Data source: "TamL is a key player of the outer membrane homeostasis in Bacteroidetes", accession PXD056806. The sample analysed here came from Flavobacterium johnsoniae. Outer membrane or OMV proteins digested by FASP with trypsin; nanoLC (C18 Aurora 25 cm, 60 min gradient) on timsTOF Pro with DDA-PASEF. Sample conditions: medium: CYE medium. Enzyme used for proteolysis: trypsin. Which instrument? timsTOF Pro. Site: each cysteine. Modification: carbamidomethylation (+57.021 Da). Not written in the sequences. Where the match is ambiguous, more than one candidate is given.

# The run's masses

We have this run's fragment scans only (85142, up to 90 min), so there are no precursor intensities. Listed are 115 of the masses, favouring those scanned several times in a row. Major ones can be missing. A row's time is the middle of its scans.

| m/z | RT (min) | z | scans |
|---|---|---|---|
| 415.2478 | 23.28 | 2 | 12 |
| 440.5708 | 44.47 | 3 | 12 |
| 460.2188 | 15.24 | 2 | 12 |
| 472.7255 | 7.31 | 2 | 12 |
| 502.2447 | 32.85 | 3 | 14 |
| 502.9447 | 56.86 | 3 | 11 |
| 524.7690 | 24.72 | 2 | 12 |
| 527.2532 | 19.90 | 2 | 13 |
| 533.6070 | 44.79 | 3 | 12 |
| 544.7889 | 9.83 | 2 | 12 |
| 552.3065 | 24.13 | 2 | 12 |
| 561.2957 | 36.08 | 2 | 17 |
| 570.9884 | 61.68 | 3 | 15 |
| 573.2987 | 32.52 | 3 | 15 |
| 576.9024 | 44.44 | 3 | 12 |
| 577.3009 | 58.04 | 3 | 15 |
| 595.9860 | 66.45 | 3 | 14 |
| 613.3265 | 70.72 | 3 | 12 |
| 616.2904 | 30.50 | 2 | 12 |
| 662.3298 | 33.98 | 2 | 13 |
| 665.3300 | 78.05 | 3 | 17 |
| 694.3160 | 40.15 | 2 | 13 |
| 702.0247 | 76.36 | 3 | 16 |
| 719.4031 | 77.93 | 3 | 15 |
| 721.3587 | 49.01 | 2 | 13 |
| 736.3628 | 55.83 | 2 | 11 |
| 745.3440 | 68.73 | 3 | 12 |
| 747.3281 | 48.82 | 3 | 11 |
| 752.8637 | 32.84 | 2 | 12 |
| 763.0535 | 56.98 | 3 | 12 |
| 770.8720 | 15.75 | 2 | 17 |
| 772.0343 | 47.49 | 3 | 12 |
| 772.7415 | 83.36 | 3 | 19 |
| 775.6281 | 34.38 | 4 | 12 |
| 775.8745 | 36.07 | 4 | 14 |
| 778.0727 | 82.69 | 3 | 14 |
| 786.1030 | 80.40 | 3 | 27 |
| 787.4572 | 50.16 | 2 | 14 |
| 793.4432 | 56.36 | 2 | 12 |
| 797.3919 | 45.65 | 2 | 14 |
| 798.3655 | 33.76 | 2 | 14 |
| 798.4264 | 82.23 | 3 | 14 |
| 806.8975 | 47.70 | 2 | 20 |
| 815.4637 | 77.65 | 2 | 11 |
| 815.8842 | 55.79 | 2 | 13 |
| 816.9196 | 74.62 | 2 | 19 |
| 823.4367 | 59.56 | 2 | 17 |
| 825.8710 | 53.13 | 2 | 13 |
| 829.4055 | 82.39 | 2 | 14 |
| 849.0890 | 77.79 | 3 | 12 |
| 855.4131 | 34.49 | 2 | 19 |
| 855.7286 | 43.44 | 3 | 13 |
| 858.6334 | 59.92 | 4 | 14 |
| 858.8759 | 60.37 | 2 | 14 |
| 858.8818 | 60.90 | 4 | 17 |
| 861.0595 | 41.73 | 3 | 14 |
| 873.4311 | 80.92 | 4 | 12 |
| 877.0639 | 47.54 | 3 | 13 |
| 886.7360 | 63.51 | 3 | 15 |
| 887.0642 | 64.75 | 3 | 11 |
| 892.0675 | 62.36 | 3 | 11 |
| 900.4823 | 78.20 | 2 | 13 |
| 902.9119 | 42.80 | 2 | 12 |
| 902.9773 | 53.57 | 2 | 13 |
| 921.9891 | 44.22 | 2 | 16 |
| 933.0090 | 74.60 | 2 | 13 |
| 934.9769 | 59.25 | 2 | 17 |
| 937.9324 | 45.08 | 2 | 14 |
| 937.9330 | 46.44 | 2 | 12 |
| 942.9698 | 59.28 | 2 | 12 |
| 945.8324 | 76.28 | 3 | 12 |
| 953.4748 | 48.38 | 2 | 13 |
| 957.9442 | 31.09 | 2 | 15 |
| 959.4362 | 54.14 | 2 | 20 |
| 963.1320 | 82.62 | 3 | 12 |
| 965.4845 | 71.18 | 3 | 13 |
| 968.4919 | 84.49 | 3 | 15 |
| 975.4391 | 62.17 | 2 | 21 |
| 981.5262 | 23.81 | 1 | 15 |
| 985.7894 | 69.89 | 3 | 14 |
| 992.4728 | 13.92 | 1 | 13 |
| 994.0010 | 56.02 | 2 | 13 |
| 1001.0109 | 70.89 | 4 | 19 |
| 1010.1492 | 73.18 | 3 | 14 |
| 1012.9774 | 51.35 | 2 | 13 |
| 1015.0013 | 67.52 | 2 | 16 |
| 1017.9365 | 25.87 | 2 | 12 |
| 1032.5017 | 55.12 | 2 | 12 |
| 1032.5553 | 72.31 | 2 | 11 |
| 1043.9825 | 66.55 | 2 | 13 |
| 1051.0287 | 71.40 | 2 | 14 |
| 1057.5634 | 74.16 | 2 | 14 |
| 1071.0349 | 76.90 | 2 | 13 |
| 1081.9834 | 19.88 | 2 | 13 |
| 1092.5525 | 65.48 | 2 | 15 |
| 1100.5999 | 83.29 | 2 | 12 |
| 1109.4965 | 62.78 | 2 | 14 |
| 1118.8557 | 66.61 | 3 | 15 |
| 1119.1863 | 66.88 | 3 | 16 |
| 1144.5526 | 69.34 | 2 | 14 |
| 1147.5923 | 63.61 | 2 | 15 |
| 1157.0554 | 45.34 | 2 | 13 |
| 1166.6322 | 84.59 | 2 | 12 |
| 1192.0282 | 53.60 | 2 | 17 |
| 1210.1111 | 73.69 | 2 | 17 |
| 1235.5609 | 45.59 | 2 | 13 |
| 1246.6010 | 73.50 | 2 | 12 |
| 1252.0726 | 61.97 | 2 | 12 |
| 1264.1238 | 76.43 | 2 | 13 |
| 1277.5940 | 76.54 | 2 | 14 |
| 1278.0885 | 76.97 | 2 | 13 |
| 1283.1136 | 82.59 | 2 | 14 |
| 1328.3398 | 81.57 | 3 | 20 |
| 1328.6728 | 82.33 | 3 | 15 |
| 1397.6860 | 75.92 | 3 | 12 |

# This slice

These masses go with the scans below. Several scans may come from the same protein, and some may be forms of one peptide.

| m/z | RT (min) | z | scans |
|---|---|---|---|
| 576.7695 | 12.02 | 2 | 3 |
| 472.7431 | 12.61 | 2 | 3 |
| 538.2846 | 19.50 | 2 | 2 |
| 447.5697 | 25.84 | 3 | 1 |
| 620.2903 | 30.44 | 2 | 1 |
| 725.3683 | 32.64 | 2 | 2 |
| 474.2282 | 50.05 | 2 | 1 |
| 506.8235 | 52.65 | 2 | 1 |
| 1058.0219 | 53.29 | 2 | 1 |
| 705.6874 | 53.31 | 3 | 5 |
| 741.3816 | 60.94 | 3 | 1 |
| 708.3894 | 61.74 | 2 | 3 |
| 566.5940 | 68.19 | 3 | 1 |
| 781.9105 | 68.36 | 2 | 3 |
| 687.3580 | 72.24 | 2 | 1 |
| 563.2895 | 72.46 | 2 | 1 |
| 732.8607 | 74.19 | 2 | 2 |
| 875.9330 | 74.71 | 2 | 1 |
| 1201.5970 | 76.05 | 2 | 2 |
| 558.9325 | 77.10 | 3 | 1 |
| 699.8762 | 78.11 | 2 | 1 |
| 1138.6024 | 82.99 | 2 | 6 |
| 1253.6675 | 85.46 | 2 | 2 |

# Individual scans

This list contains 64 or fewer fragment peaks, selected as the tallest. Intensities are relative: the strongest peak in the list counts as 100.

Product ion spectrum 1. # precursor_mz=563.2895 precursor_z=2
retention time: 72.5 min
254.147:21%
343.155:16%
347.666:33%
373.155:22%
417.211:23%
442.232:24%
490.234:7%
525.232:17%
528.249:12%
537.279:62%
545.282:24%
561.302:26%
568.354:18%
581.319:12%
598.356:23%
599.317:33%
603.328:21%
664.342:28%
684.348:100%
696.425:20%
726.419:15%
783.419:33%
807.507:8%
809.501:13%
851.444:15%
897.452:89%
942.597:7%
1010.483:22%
Peptide matches:
1. KM(+15.99)VSVEFNR	good
Source protein: RNA helicase (SAMN05444388_105149, A0A1M7BQJ1)
Assigned peaks: 417.211: y7-NH3++ | 490.234: y8-H2O++ | 561.302: b5 | 664.342: y5

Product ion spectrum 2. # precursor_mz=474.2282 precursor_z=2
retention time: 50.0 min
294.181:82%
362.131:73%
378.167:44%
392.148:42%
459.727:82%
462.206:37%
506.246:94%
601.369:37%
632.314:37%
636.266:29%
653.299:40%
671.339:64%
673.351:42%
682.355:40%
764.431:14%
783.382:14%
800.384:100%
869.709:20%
Peptide matches:
1. FEDYVFK	firm
Source protein: Pimeloyl-ACP methyl ester carboxylesterase (SAMN05444388_10690, A0A1M5PX51)
Assigned peaks: 294.181: y2 | 378.167: DYV internal | 392.148: b3 | 636.266: b5-H2O | 671.339: y5 | 800.384: y6

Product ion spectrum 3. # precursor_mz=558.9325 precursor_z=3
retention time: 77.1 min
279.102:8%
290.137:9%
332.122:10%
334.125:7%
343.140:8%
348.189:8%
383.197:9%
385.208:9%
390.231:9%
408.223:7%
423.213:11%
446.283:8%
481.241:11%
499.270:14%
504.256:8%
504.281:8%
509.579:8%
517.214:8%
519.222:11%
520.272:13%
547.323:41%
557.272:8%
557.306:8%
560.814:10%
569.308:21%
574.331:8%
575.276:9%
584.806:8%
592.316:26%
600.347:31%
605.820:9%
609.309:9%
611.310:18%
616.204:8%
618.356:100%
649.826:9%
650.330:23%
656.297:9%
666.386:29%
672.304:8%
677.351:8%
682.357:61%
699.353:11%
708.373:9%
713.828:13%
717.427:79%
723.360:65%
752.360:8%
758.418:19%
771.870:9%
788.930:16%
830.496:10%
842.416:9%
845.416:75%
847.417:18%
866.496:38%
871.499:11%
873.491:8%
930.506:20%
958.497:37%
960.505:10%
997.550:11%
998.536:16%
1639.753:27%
Peptide matches:
1. DNFDWMSLKDYLK	firm
Source protein: RNA helicase (SAMN05444388_105149, A0A1M7BQJ1)
Assigned peaks: 390.231: y6++ | 499.270: y8++ | 520.272: y4-H2O | 592.316: y9++ | 649.826: y10++ | 666.386: y5 | 723.360: y11++ | 771.870: y12-NH3++ | 866.496: y7 | 997.550: y8
Another precursor seems to contribute: RPELDAYLVATSIAR, charge 3, m/z 558.97; its peaks: 547.323: y5 | 611.310: b5 | 618.356: y6 | 682.357: b6 | 717.427: y7 | 845.416: b7 | 958.497: b8

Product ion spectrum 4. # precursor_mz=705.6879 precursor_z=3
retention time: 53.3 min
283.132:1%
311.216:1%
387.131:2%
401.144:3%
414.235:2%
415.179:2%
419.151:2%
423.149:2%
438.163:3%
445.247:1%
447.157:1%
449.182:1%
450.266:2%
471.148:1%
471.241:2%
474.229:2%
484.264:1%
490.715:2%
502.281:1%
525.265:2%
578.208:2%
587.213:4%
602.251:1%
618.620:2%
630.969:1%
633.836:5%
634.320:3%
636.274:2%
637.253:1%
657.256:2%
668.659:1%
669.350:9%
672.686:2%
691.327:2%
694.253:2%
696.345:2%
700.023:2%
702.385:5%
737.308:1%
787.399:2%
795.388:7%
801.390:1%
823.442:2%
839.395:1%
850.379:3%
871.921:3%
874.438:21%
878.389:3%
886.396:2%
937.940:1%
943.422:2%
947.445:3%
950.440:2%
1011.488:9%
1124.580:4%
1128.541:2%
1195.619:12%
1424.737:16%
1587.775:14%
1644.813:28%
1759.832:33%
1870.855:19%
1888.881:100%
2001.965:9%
Peptide matches:
1. LIEDGYSAAALHGDLSQAQR	firm
Source protein: RNA helicase (SAMN05444388_105149, A0A1M7BQJ1)
Assigned peaks: 415.179: IEDG internal | 423.149: DGYS internal | 471.241: b4 | 484.264: y4-H2O | 502.281: y4 | 633.836: y12++ | 669.350: y13++ | 691.327: b6 | 700.023: parent-NH3+++ | 702.385: y6 | 871.921: y17-NH3++ | 874.438: y8 | 1011.488: y9 | 1124.580: y10 | 1195.619: y11 | 1424.737: y14 | 1587.775: y15 | 1644.813: y16 | 1759.832: y17 | 1870.855: y18-H2O | 1888.881: y18 | 2001.965: y19

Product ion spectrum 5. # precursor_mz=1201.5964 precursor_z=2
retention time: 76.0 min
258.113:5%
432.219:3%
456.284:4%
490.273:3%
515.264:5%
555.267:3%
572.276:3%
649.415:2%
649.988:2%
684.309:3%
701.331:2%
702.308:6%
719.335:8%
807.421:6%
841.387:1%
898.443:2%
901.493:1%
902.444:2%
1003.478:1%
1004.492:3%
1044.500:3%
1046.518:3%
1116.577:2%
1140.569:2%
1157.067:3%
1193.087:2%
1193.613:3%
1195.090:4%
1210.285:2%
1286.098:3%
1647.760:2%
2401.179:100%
Peptide matches:
1. ADASLNFPVEIEITNNANNDLK	good
Source protein: RND family efflux transporter, MFP subunit (SAMN05444388_101683, A0A1M5H362)
Assigned peaks: 258.113: b3 | 572.276: b6 | 701.331: b7-H2O | 702.308: b7-NH3 | 719.335: b7 | 898.443: b9-NH3 | 902.444: y8 | 1003.478: y9 | 1044.500: b10 | 1116.577: y10 | 1140.569: b11-NH3 | 1157.067: y21-H2O++ | 1193.087: parent-NH3++

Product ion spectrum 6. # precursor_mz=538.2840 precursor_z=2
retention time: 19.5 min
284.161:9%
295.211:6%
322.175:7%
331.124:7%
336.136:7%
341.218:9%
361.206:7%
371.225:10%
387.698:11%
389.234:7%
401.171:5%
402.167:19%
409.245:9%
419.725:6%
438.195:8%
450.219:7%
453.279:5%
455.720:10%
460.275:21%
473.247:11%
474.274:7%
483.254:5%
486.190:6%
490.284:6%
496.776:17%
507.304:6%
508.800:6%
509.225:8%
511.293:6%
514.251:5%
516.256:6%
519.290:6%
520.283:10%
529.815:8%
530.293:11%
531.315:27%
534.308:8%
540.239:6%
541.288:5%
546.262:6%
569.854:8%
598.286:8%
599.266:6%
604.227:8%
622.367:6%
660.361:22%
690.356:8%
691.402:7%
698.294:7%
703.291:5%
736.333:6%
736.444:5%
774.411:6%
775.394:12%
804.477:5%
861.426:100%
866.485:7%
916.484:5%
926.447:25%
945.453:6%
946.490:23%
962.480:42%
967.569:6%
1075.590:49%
Peptide matches:
1. LTSNEAAELK	firm
Source protein: Histidine kinase (SAMN05444388_104356, A0A1M5MYL3)
Assigned peaks: 284.161: b3-H2O | 331.124: SNE internal | 371.225: y3-H2O | 387.698: y7++ | 389.234: y3 | 460.275: y4 | 531.315: y5 | 598.286: b6-H2O | 599.266: b6-NH3 | 660.361: y6 | 774.411: y7 | 861.426: y8 | 945.453: y9-NH3 | 962.480: y9

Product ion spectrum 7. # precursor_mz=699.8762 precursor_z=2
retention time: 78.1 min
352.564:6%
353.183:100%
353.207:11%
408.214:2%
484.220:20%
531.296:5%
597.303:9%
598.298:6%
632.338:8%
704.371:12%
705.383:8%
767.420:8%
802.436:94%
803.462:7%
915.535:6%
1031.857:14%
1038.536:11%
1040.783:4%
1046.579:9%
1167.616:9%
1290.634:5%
Peptide matches:
1. (-17.03)-QIQMLVATDVAAR	good
Source protein: RNA helicase (SAMN05444388_105149, A0A1M7BQJ1)
Assigned peaks: 353.183: b3 | 484.220: b4 | 531.296: y5 | 597.303: b5 | 632.338: y6 | 767.420: b7 | 802.436: y8 | 915.535: y9 | 1046.579: y10

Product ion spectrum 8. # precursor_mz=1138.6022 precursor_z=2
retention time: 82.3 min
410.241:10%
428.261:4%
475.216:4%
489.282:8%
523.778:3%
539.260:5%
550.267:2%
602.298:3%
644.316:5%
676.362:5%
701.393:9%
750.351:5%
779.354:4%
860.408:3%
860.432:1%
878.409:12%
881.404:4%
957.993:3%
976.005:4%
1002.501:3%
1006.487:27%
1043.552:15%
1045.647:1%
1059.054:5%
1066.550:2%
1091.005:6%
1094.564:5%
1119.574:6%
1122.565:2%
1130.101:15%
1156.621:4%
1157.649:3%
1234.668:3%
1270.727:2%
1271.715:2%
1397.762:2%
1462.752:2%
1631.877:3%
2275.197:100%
Peptide matches: no peptide assigned
Part of the spectrum fits: VAGVTESSFQLIDNINVGGQVK, charge 2, m/z 1138.10; its peaks: 701.393: y7 | 1006.487: b10 | 1043.552: y10 | 1119.574: b11 | 1631.877: y15

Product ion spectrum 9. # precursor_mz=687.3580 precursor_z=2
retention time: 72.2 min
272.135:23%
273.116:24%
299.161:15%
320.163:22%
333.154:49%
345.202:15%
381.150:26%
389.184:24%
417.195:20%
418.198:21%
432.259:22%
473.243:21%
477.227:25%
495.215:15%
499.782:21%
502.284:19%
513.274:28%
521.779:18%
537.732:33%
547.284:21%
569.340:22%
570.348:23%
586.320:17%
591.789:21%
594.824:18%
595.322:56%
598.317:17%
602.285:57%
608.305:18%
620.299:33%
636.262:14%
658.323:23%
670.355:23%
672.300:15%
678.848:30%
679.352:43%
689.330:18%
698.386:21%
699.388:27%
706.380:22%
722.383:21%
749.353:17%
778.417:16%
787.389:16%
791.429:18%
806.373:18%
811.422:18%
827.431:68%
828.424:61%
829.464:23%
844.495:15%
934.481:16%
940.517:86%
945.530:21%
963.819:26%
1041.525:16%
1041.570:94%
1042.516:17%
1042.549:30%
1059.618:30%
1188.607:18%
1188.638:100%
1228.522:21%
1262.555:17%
Peptide matches:
1. NAFTIEEFFKK	firm
Source protein: D-lactate dehydrogenase (Cytochrome) (Fjoh_2129, A5FI06)
Assigned peaks: 320.163: AFT internal | 333.154: b3 | 547.284: b5 | 569.340: y4 | 594.824: y9++ | 658.323: b6-H2O | 678.848: parent-NH3++ | 679.352: parent-NH3++ iso1 | 698.386: y5 | 827.431: y6 | 940.517: y7 | 1041.570: y8 | 1188.638: y9

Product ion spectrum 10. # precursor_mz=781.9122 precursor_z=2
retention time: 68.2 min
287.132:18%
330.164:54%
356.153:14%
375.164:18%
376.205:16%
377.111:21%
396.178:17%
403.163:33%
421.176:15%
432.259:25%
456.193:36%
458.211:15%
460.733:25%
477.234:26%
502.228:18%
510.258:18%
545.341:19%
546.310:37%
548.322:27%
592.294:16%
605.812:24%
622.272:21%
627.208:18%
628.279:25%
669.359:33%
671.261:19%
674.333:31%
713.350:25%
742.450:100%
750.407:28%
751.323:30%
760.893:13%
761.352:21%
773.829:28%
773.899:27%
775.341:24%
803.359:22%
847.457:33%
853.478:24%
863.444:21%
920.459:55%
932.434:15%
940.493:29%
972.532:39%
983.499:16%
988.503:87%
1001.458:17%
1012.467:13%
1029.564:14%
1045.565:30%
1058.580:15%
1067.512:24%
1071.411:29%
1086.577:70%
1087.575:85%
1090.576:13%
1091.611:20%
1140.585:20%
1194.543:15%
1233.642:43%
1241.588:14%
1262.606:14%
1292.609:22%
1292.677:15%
Peptide matches:
1. SELFGGTEPTINLGK	good
Source protein: D-lactate dehydrogenase (Cytochrome) (Fjoh_2129, A5FI06)
Assigned peaks: 330.164: b3 | 477.234: b4 | 742.450: y7 | 803.359: b8-H2O | 853.478: y8-H2O | 972.532: y9 | 1001.458: b10-H2O | 1029.564: y10 | 1086.577: y11 | 1087.575: y11 iso1 | 1233.642: y12

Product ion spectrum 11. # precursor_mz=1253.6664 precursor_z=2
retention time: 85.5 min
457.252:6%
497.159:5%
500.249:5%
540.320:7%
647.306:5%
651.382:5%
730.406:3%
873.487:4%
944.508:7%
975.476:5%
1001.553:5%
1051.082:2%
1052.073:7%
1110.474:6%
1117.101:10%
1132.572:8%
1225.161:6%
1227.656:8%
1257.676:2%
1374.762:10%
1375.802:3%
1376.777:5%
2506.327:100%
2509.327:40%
Peptide matches:
1. YIEPGSILAGMPATALFDIVNVSK	tentative
Source protein: RND family efflux transporter, MFP subunit (SAMN05444388_101683, A0A1M5H362), if the peptide is right
Assigned peaks: 647.306: b6 | 873.487: b8 | 944.508: b9 | 1051.082: y21++ | 1132.572: b11 | 1374.762: y13 | 2506.327: parent

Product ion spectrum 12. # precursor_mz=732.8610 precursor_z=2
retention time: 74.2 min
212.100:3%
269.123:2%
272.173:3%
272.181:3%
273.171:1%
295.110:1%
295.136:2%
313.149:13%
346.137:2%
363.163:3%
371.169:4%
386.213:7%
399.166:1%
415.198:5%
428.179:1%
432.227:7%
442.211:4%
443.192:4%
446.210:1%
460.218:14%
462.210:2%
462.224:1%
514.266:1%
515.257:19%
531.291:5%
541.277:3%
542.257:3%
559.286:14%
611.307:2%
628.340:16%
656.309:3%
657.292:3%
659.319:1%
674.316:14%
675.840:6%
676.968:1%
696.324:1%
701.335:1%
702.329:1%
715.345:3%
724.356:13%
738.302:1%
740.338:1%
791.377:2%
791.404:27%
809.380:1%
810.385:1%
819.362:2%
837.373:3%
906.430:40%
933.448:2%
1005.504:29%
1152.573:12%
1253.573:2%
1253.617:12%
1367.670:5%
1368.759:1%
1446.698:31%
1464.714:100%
Peptide matches: not identified

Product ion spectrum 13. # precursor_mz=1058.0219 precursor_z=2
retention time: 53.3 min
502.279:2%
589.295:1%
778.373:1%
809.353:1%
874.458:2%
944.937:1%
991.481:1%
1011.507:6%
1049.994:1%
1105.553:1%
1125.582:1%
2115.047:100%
Same neutral mass as scan 4, in a different charge state and at about the same time. Shared peaks include scan 4's y4, y8 and y9.
Peptide matches:
1. LIEDGYSAAALHGDLSQAQR	good
Source protein: RNA helicase (SAMN05444388_105149, A0A1M7BQJ1)
Assigned peaks: 502.279: y4 | 589.295: y5 | 778.373: b7 | 874.458: y8 | 944.937: y18++ | 991.481: b10 | 1011.507: y9

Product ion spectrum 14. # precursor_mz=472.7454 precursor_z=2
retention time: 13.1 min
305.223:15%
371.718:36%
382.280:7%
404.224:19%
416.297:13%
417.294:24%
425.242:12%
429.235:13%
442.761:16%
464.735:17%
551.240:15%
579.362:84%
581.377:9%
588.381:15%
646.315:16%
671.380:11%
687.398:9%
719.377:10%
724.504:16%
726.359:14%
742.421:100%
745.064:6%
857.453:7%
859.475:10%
Peptide matches:
1. SDYYIKR	firm
Source protein: Pyridine nucleotide-disulfide oxidoreductase (BKM63_06540, A0A1J7BV09)
Assigned peaks: 371.718: y5++ | 416.297: y3 | 429.235: y6++ | 579.362: y4 | 742.421: y5 | 857.453: y6

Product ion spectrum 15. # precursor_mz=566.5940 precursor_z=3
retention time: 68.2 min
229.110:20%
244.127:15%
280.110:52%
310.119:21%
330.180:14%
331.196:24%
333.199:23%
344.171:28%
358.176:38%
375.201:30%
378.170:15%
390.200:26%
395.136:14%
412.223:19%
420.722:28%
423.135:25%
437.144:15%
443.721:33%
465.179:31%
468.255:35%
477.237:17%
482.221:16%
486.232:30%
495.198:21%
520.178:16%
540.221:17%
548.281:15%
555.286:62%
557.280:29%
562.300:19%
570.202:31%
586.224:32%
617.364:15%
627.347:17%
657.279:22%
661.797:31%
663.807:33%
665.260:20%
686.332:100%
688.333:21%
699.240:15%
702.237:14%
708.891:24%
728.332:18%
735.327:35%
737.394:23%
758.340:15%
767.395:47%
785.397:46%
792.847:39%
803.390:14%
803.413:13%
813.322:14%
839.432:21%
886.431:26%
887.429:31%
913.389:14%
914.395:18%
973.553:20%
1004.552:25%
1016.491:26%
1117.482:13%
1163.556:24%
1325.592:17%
Peptide matches:
1. IDFCFETVMSHPSK	firm
Source protein: Predicted ABC-type ATPase (SAMN05444388_12332, A0A1M5W5T4)
Assigned peaks: 331.196: y3 | 358.176: b3-H2O | 423.135: DFC internal | 437.144: CFE internal | 443.721: y8++ | 468.255: y4 | 555.286: y5 | 570.202: DFCF internal | 661.797: y11++ | 686.332: y6 | 735.327: y12++ | 767.395: y7-H2O | 785.397: y7 | 792.847: y13++ | 886.431: y8 | 913.389: b7

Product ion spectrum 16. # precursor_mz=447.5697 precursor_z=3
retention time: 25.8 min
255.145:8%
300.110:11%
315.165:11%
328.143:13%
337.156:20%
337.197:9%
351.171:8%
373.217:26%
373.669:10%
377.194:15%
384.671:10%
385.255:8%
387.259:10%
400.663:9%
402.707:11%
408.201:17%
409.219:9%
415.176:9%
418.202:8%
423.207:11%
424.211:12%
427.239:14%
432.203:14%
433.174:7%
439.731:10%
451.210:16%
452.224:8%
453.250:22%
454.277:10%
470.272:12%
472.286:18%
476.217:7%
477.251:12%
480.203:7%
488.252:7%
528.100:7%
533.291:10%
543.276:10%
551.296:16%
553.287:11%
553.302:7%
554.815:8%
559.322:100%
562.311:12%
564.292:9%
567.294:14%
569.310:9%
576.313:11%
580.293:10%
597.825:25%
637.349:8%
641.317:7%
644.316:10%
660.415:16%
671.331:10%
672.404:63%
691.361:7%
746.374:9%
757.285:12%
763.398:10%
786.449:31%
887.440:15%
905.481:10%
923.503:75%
Peptide matches:
1. FAAQHNISVTPR	good
Source protein: D-lactate dehydrogenase (Cytochrome) (Fjoh_2129, A5FI06)
Assigned peaks: 255.145: y2-NH3 | 315.165: NIS internal | 373.217: y3 | 408.201: AAQH internal | 418.202: b4 | 452.224: HNIS internal | 453.250: y8-H2O++ | 454.277: y4-H2O | 472.286: y4 | 553.287: y10-NH3++ | 559.322: y5 | 672.404: y6 | 786.449: y7 | 905.481: y8-H2O | 923.503: y8

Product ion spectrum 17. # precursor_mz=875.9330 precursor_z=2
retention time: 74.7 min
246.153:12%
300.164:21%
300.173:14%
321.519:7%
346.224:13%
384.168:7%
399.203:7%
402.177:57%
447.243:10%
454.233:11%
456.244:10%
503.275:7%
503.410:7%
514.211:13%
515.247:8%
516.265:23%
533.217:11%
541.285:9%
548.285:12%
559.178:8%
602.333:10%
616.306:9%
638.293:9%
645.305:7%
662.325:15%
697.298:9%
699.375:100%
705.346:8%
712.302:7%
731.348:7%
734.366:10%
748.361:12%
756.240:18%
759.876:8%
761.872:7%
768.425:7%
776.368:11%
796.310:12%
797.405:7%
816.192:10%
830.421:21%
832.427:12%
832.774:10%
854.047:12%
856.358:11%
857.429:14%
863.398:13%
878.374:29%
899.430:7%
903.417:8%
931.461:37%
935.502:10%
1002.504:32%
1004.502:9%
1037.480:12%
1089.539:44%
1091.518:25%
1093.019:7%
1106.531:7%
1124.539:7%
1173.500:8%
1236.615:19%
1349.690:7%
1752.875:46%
Peptide matches:
1. NTWLFSATMPQEVAR	firm
Source protein: RNA helicase (SAMN05444388_105149, A0A1M7BQJ1)
Assigned peaks: 246.153: y2 | 300.173: WL internal | 384.168: b3-H2O | 402.177: b3 | 447.243: WLF internal | 454.233: PQEV internal | 548.285: TWLF internal | 602.333: y5 | 645.305: b5-NH3 | 662.325: b5 | 699.375: y6 | 731.348: b6-H2O | 759.876: y13-NH3++ | 830.421: y7 | 931.461: y8 | 1002.504: y9 | 1089.539: y10 | 1236.615: y11 | 1349.690: y12

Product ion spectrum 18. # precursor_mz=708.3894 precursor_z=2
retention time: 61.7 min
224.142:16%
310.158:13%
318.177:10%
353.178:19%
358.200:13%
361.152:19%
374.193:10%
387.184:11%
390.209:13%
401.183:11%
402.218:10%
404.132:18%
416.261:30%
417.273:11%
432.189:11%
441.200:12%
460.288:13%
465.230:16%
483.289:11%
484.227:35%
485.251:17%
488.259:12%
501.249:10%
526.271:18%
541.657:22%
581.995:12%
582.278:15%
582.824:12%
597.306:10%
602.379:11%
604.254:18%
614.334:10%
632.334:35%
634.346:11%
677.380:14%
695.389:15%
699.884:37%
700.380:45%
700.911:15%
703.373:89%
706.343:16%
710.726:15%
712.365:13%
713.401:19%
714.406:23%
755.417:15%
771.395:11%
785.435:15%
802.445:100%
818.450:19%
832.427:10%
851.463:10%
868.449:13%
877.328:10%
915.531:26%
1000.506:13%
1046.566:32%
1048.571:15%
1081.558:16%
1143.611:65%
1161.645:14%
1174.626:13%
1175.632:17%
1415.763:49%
Relative to scan 7, this peptide measures about 17.03 Da heavier. Recurring here: that scan's y6, y8, y9 and y10. Moved by the same mass: scan 7's b4 to 501.249, b5 to 614.334.
Peptide matches:
1. QIQMLVATDVAAR	firm
Source protein: RNA helicase (SAMN05444388_105149, A0A1M7BQJ1)
Assigned peaks: 224.142: b2-H2O | 353.178: b3-NH3 | 387.184: VATD internal | 416.261: y4 | 484.227: b4-NH3 | 501.249: b4 | 597.306: b5-NH3 | 614.334: b5 | 632.334: y6 | 695.389: b6-H2O | 703.373: y7 | 713.401: b6 | 802.445: y8 | 915.531: y9 | 1000.506: b9 | 1046.566: y10 | 1174.626: y11 | 1175.632: y11 iso1 | 1415.763: parent

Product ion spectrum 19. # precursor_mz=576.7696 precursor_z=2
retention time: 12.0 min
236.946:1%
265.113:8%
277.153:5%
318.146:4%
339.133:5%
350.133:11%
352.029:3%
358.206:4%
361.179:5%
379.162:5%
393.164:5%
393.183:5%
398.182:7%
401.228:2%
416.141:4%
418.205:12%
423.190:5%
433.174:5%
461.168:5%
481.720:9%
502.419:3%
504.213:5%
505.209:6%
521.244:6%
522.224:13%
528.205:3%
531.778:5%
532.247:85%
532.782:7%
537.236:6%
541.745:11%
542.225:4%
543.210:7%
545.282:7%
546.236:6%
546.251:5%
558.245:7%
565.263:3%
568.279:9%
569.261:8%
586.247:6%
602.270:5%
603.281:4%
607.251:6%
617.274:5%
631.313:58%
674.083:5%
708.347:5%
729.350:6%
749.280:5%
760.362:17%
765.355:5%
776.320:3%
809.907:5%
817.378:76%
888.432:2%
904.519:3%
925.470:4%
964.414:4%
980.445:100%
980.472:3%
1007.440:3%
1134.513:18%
Peptide matches:
1. ATYGEVNGEGR	firm
Source protein: Nicotinamide phosphoribosyltransferase (Fjoh_0745, A5FLZ1)
Assigned peaks: 318.146: b3-H2O | 350.133: YGE internal | 361.179: y3 | 393.183: b4 | 418.205: y4 | 481.720: y9-H2O++ | 504.213: b5-H2O | 522.224: b5 | 532.247: y5 | 603.281: b6-H2O | 631.313: y6 | 760.362: y7 | 817.378: y8 | 980.445: y9

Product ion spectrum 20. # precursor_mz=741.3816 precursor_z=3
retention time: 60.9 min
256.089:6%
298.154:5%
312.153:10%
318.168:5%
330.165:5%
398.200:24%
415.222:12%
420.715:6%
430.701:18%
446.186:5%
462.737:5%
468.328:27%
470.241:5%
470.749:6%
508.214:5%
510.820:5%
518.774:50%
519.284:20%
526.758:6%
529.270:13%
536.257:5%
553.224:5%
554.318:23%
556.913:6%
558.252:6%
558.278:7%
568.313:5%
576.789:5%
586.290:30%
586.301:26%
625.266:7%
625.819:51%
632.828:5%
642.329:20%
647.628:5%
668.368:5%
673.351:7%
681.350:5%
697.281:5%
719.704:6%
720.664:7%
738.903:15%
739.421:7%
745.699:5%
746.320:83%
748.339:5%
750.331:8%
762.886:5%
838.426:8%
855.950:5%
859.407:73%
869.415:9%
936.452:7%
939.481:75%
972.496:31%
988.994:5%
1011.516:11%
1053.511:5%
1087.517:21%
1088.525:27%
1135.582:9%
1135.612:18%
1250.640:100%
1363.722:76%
Peptide matches:
1. VVIRPDSGDPVDIICGNPNGK	firm
Source protein: Nicotinamide phosphoribosyltransferase (Fjoh_0745, A5FLZ1)
Assigned peaks: 312.153: DPV internal | 398.200: y4-NH3 | 415.222: y4 | 468.328: b4 | 470.241: b9++ | 518.774: b10++ | 529.270: y5 | 568.313: b11++ | 586.290: y6 | 625.819: b12++ | 642.329: y12++ | 673.351: b13-H2O++ | 738.903: b14++ | 746.320: y7 | 838.426: b16-H2O++ | 859.407: y8 | 939.481: b9 | 972.496: y9 | 1053.511: y20-NH3++ | 1087.517: y10 | 1088.525: y10 iso1 | 1135.612: b11 | 1250.640: b12 | 1363.722: b13

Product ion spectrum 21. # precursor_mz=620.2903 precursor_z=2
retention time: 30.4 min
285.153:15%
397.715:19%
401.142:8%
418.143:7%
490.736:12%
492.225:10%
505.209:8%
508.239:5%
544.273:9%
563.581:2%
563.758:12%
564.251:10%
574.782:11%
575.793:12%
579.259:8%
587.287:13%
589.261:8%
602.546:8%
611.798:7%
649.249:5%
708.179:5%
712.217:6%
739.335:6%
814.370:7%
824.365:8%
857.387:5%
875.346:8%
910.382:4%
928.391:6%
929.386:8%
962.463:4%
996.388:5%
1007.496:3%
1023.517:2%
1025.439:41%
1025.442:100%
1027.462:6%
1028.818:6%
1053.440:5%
Peptide matches:
1. ITPDSFSDETK	firm
Source protein: D-lactate dehydrogenase (Cytochrome) (Fjoh_2129, A5FI06)
Assigned peaks: 492.225: y4 | 563.758: y10++ | 579.259: y5 | 649.249: PDSFSD internal | 910.382: y8-H2O | 928.391: y8 | 1025.442: y9

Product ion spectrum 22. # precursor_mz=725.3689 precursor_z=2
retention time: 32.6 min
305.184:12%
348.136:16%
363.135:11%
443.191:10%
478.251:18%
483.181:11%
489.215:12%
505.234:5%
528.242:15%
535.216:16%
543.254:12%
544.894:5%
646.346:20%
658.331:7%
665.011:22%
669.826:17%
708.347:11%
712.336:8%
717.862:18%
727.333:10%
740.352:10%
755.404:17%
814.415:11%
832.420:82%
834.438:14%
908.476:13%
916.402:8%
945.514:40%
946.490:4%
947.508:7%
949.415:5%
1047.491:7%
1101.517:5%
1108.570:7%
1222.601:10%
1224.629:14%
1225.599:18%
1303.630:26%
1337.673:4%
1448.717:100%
Peptide matches:
1. INNYLGENQVGTK	firm
Source protein: Nicotinamide phosphoribosyltransferase (Fjoh_0745, A5FLZ1)
Assigned peaks: 305.184: y3 | 505.234: b4 | 646.346: y6 | 658.331: b6-NH3 | 814.415: y8-H2O | 832.420: y8 | 945.514: y9 | 1108.570: y10 | 1222.601: y11 | 1303.630: b12

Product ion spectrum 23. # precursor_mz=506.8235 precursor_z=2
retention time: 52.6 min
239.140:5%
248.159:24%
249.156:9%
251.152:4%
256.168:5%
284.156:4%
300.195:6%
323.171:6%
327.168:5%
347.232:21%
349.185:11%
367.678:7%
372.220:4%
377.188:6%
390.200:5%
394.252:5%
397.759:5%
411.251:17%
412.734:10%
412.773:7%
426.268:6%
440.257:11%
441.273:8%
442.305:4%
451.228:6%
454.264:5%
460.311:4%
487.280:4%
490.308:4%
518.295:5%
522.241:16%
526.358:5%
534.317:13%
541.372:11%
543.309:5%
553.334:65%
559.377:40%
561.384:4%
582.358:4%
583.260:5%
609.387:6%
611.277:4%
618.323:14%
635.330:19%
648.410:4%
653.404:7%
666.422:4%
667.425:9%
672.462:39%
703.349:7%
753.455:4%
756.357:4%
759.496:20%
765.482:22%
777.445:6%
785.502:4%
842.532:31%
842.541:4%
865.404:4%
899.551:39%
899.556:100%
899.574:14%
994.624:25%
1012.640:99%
Peptide matches:
1. LGT(-18.01)SIVIVTK	good
Source protein: RNA helicase (SAMN05444388_105149, A0A1M7BQJ1)
Assigned peaks: 248.159: y2 | 323.171: b4-H2O | 347.232: y3 | 426.268: a5 | 441.273: y9-H2O++ | 442.305: y4-H2O | 454.264: b5 | 460.311: y4 | 541.372: y5-H2O | 553.334: b6 | 559.377: y5 | 648.410: b7-H2O | 666.422: b7 | 672.462: y6 | 759.496: y7 | 765.482: b8 | 842.532: y8 | 899.556: y9 | 1012.640: parent

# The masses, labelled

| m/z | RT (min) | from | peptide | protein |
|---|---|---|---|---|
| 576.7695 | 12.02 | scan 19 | ATYGEVNGEGR | Nicotinamide phosphoribosyltransferase (A5FLZ1) |
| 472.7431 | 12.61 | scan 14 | SDYYIKR | Pyridine nucleotide-disulfide oxidoreductase (A0A1J7BV09) |
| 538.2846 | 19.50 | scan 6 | LTSNEAAELK | Histidine kinase (A0A1M5MYL3) |
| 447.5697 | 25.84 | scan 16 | FAAQHNISVTPR | D-lactate dehydrogenase (Cytochrome) (A5FI06) |
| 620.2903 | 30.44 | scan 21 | ITPDSFSDETK | D-lactate dehydrogenase (Cytochrome) (A5FI06) |
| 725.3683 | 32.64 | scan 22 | INNYLGENQVGTK | Nicotinamide phosphoribosyltransferase (A5FLZ1) |
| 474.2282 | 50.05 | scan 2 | FEDYVFK | Pimeloyl-ACP methyl ester carboxylesterase (A0A1M5PX51) |
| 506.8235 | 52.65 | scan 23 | LGT(-18.01)SIVIVTK | RNA helicase (A0A1M7BQJ1) |
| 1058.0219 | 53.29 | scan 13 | LIEDGYSAAALHGDLSQAQR | RNA helicase (A0A1M7BQJ1) |
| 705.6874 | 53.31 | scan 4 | LIEDGYSAAALHGDLSQAQR | RNA helicase (A0A1M7BQJ1) |
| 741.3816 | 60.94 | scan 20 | VVIRPDSGDPVDIICGNPNGK | Nicotinamide phosphoribosyltransferase (A5FLZ1) |
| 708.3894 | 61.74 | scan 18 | QIQMLVATDVAAR | RNA helicase (A0A1M7BQJ1) |
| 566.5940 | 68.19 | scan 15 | IDFCFETVMSHPSK | Predicted ABC-type ATPase (A0A1M5W5T4) |
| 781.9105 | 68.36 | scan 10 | SELFGGTEPTINLGK | D-lactate dehydrogenase (Cytochrome) (A5FI06) |
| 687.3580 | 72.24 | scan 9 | NAFTIEEFFKK | D-lactate dehydrogenase (Cytochrome) (A5FI06) |
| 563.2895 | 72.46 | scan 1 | KM(+15.99)VSVEFNR | RNA helicase (A0A1M7BQJ1) |
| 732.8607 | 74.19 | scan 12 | not assigned | - |
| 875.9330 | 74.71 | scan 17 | NTWLFSATMPQEVAR | RNA helicase (A0A1M7BQJ1) |
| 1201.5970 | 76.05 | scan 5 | ADASLNFPVEIEITNNANNDLK | RND family efflux transporter, MFP subunit (A0A1M5H362) |
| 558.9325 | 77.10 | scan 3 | DNFDWMSLKDYLK | RNA helicase (A0A1M7BQJ1) |
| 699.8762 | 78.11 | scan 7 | (-17.03)-QIQMLVATDVAAR | RNA helicase (A0A1M7BQJ1) |
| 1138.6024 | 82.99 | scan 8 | not assigned | - |
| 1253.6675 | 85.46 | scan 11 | YIEPGSILAGMPATALFDIVNVSK (uncertain) | RND family efflux transporter, MFP subunit (A0A1M5H362), if the peptide is right |

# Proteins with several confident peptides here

- Scans 1, 3, 4, 7, 13, 17, 18 and 23: 6 peptides of RNA helicase (SAMN05444388_105149, A0A1M7BQJ1). These scans cover residues 179-193, 262-281, 292-304, 339-348, 419-427 and 473-485 of its 634 residues.
- Scans 9, 10, 16 and 21: 4 peptides of D-lactate dehydrogenase (Cytochrome) (Fjoh_2129, A5FI06). These scans cover residues 57-68, 238-252, 834-844 and 851-861 of its 968 residues.
- Scans 19, 20 and 22: 3 peptides of Nicotinamide phosphoribosyltransferase (Fjoh_0745, A5FLZ1). These scans cover residues 79-91, 299-319 and 404-414 of its 489 residues.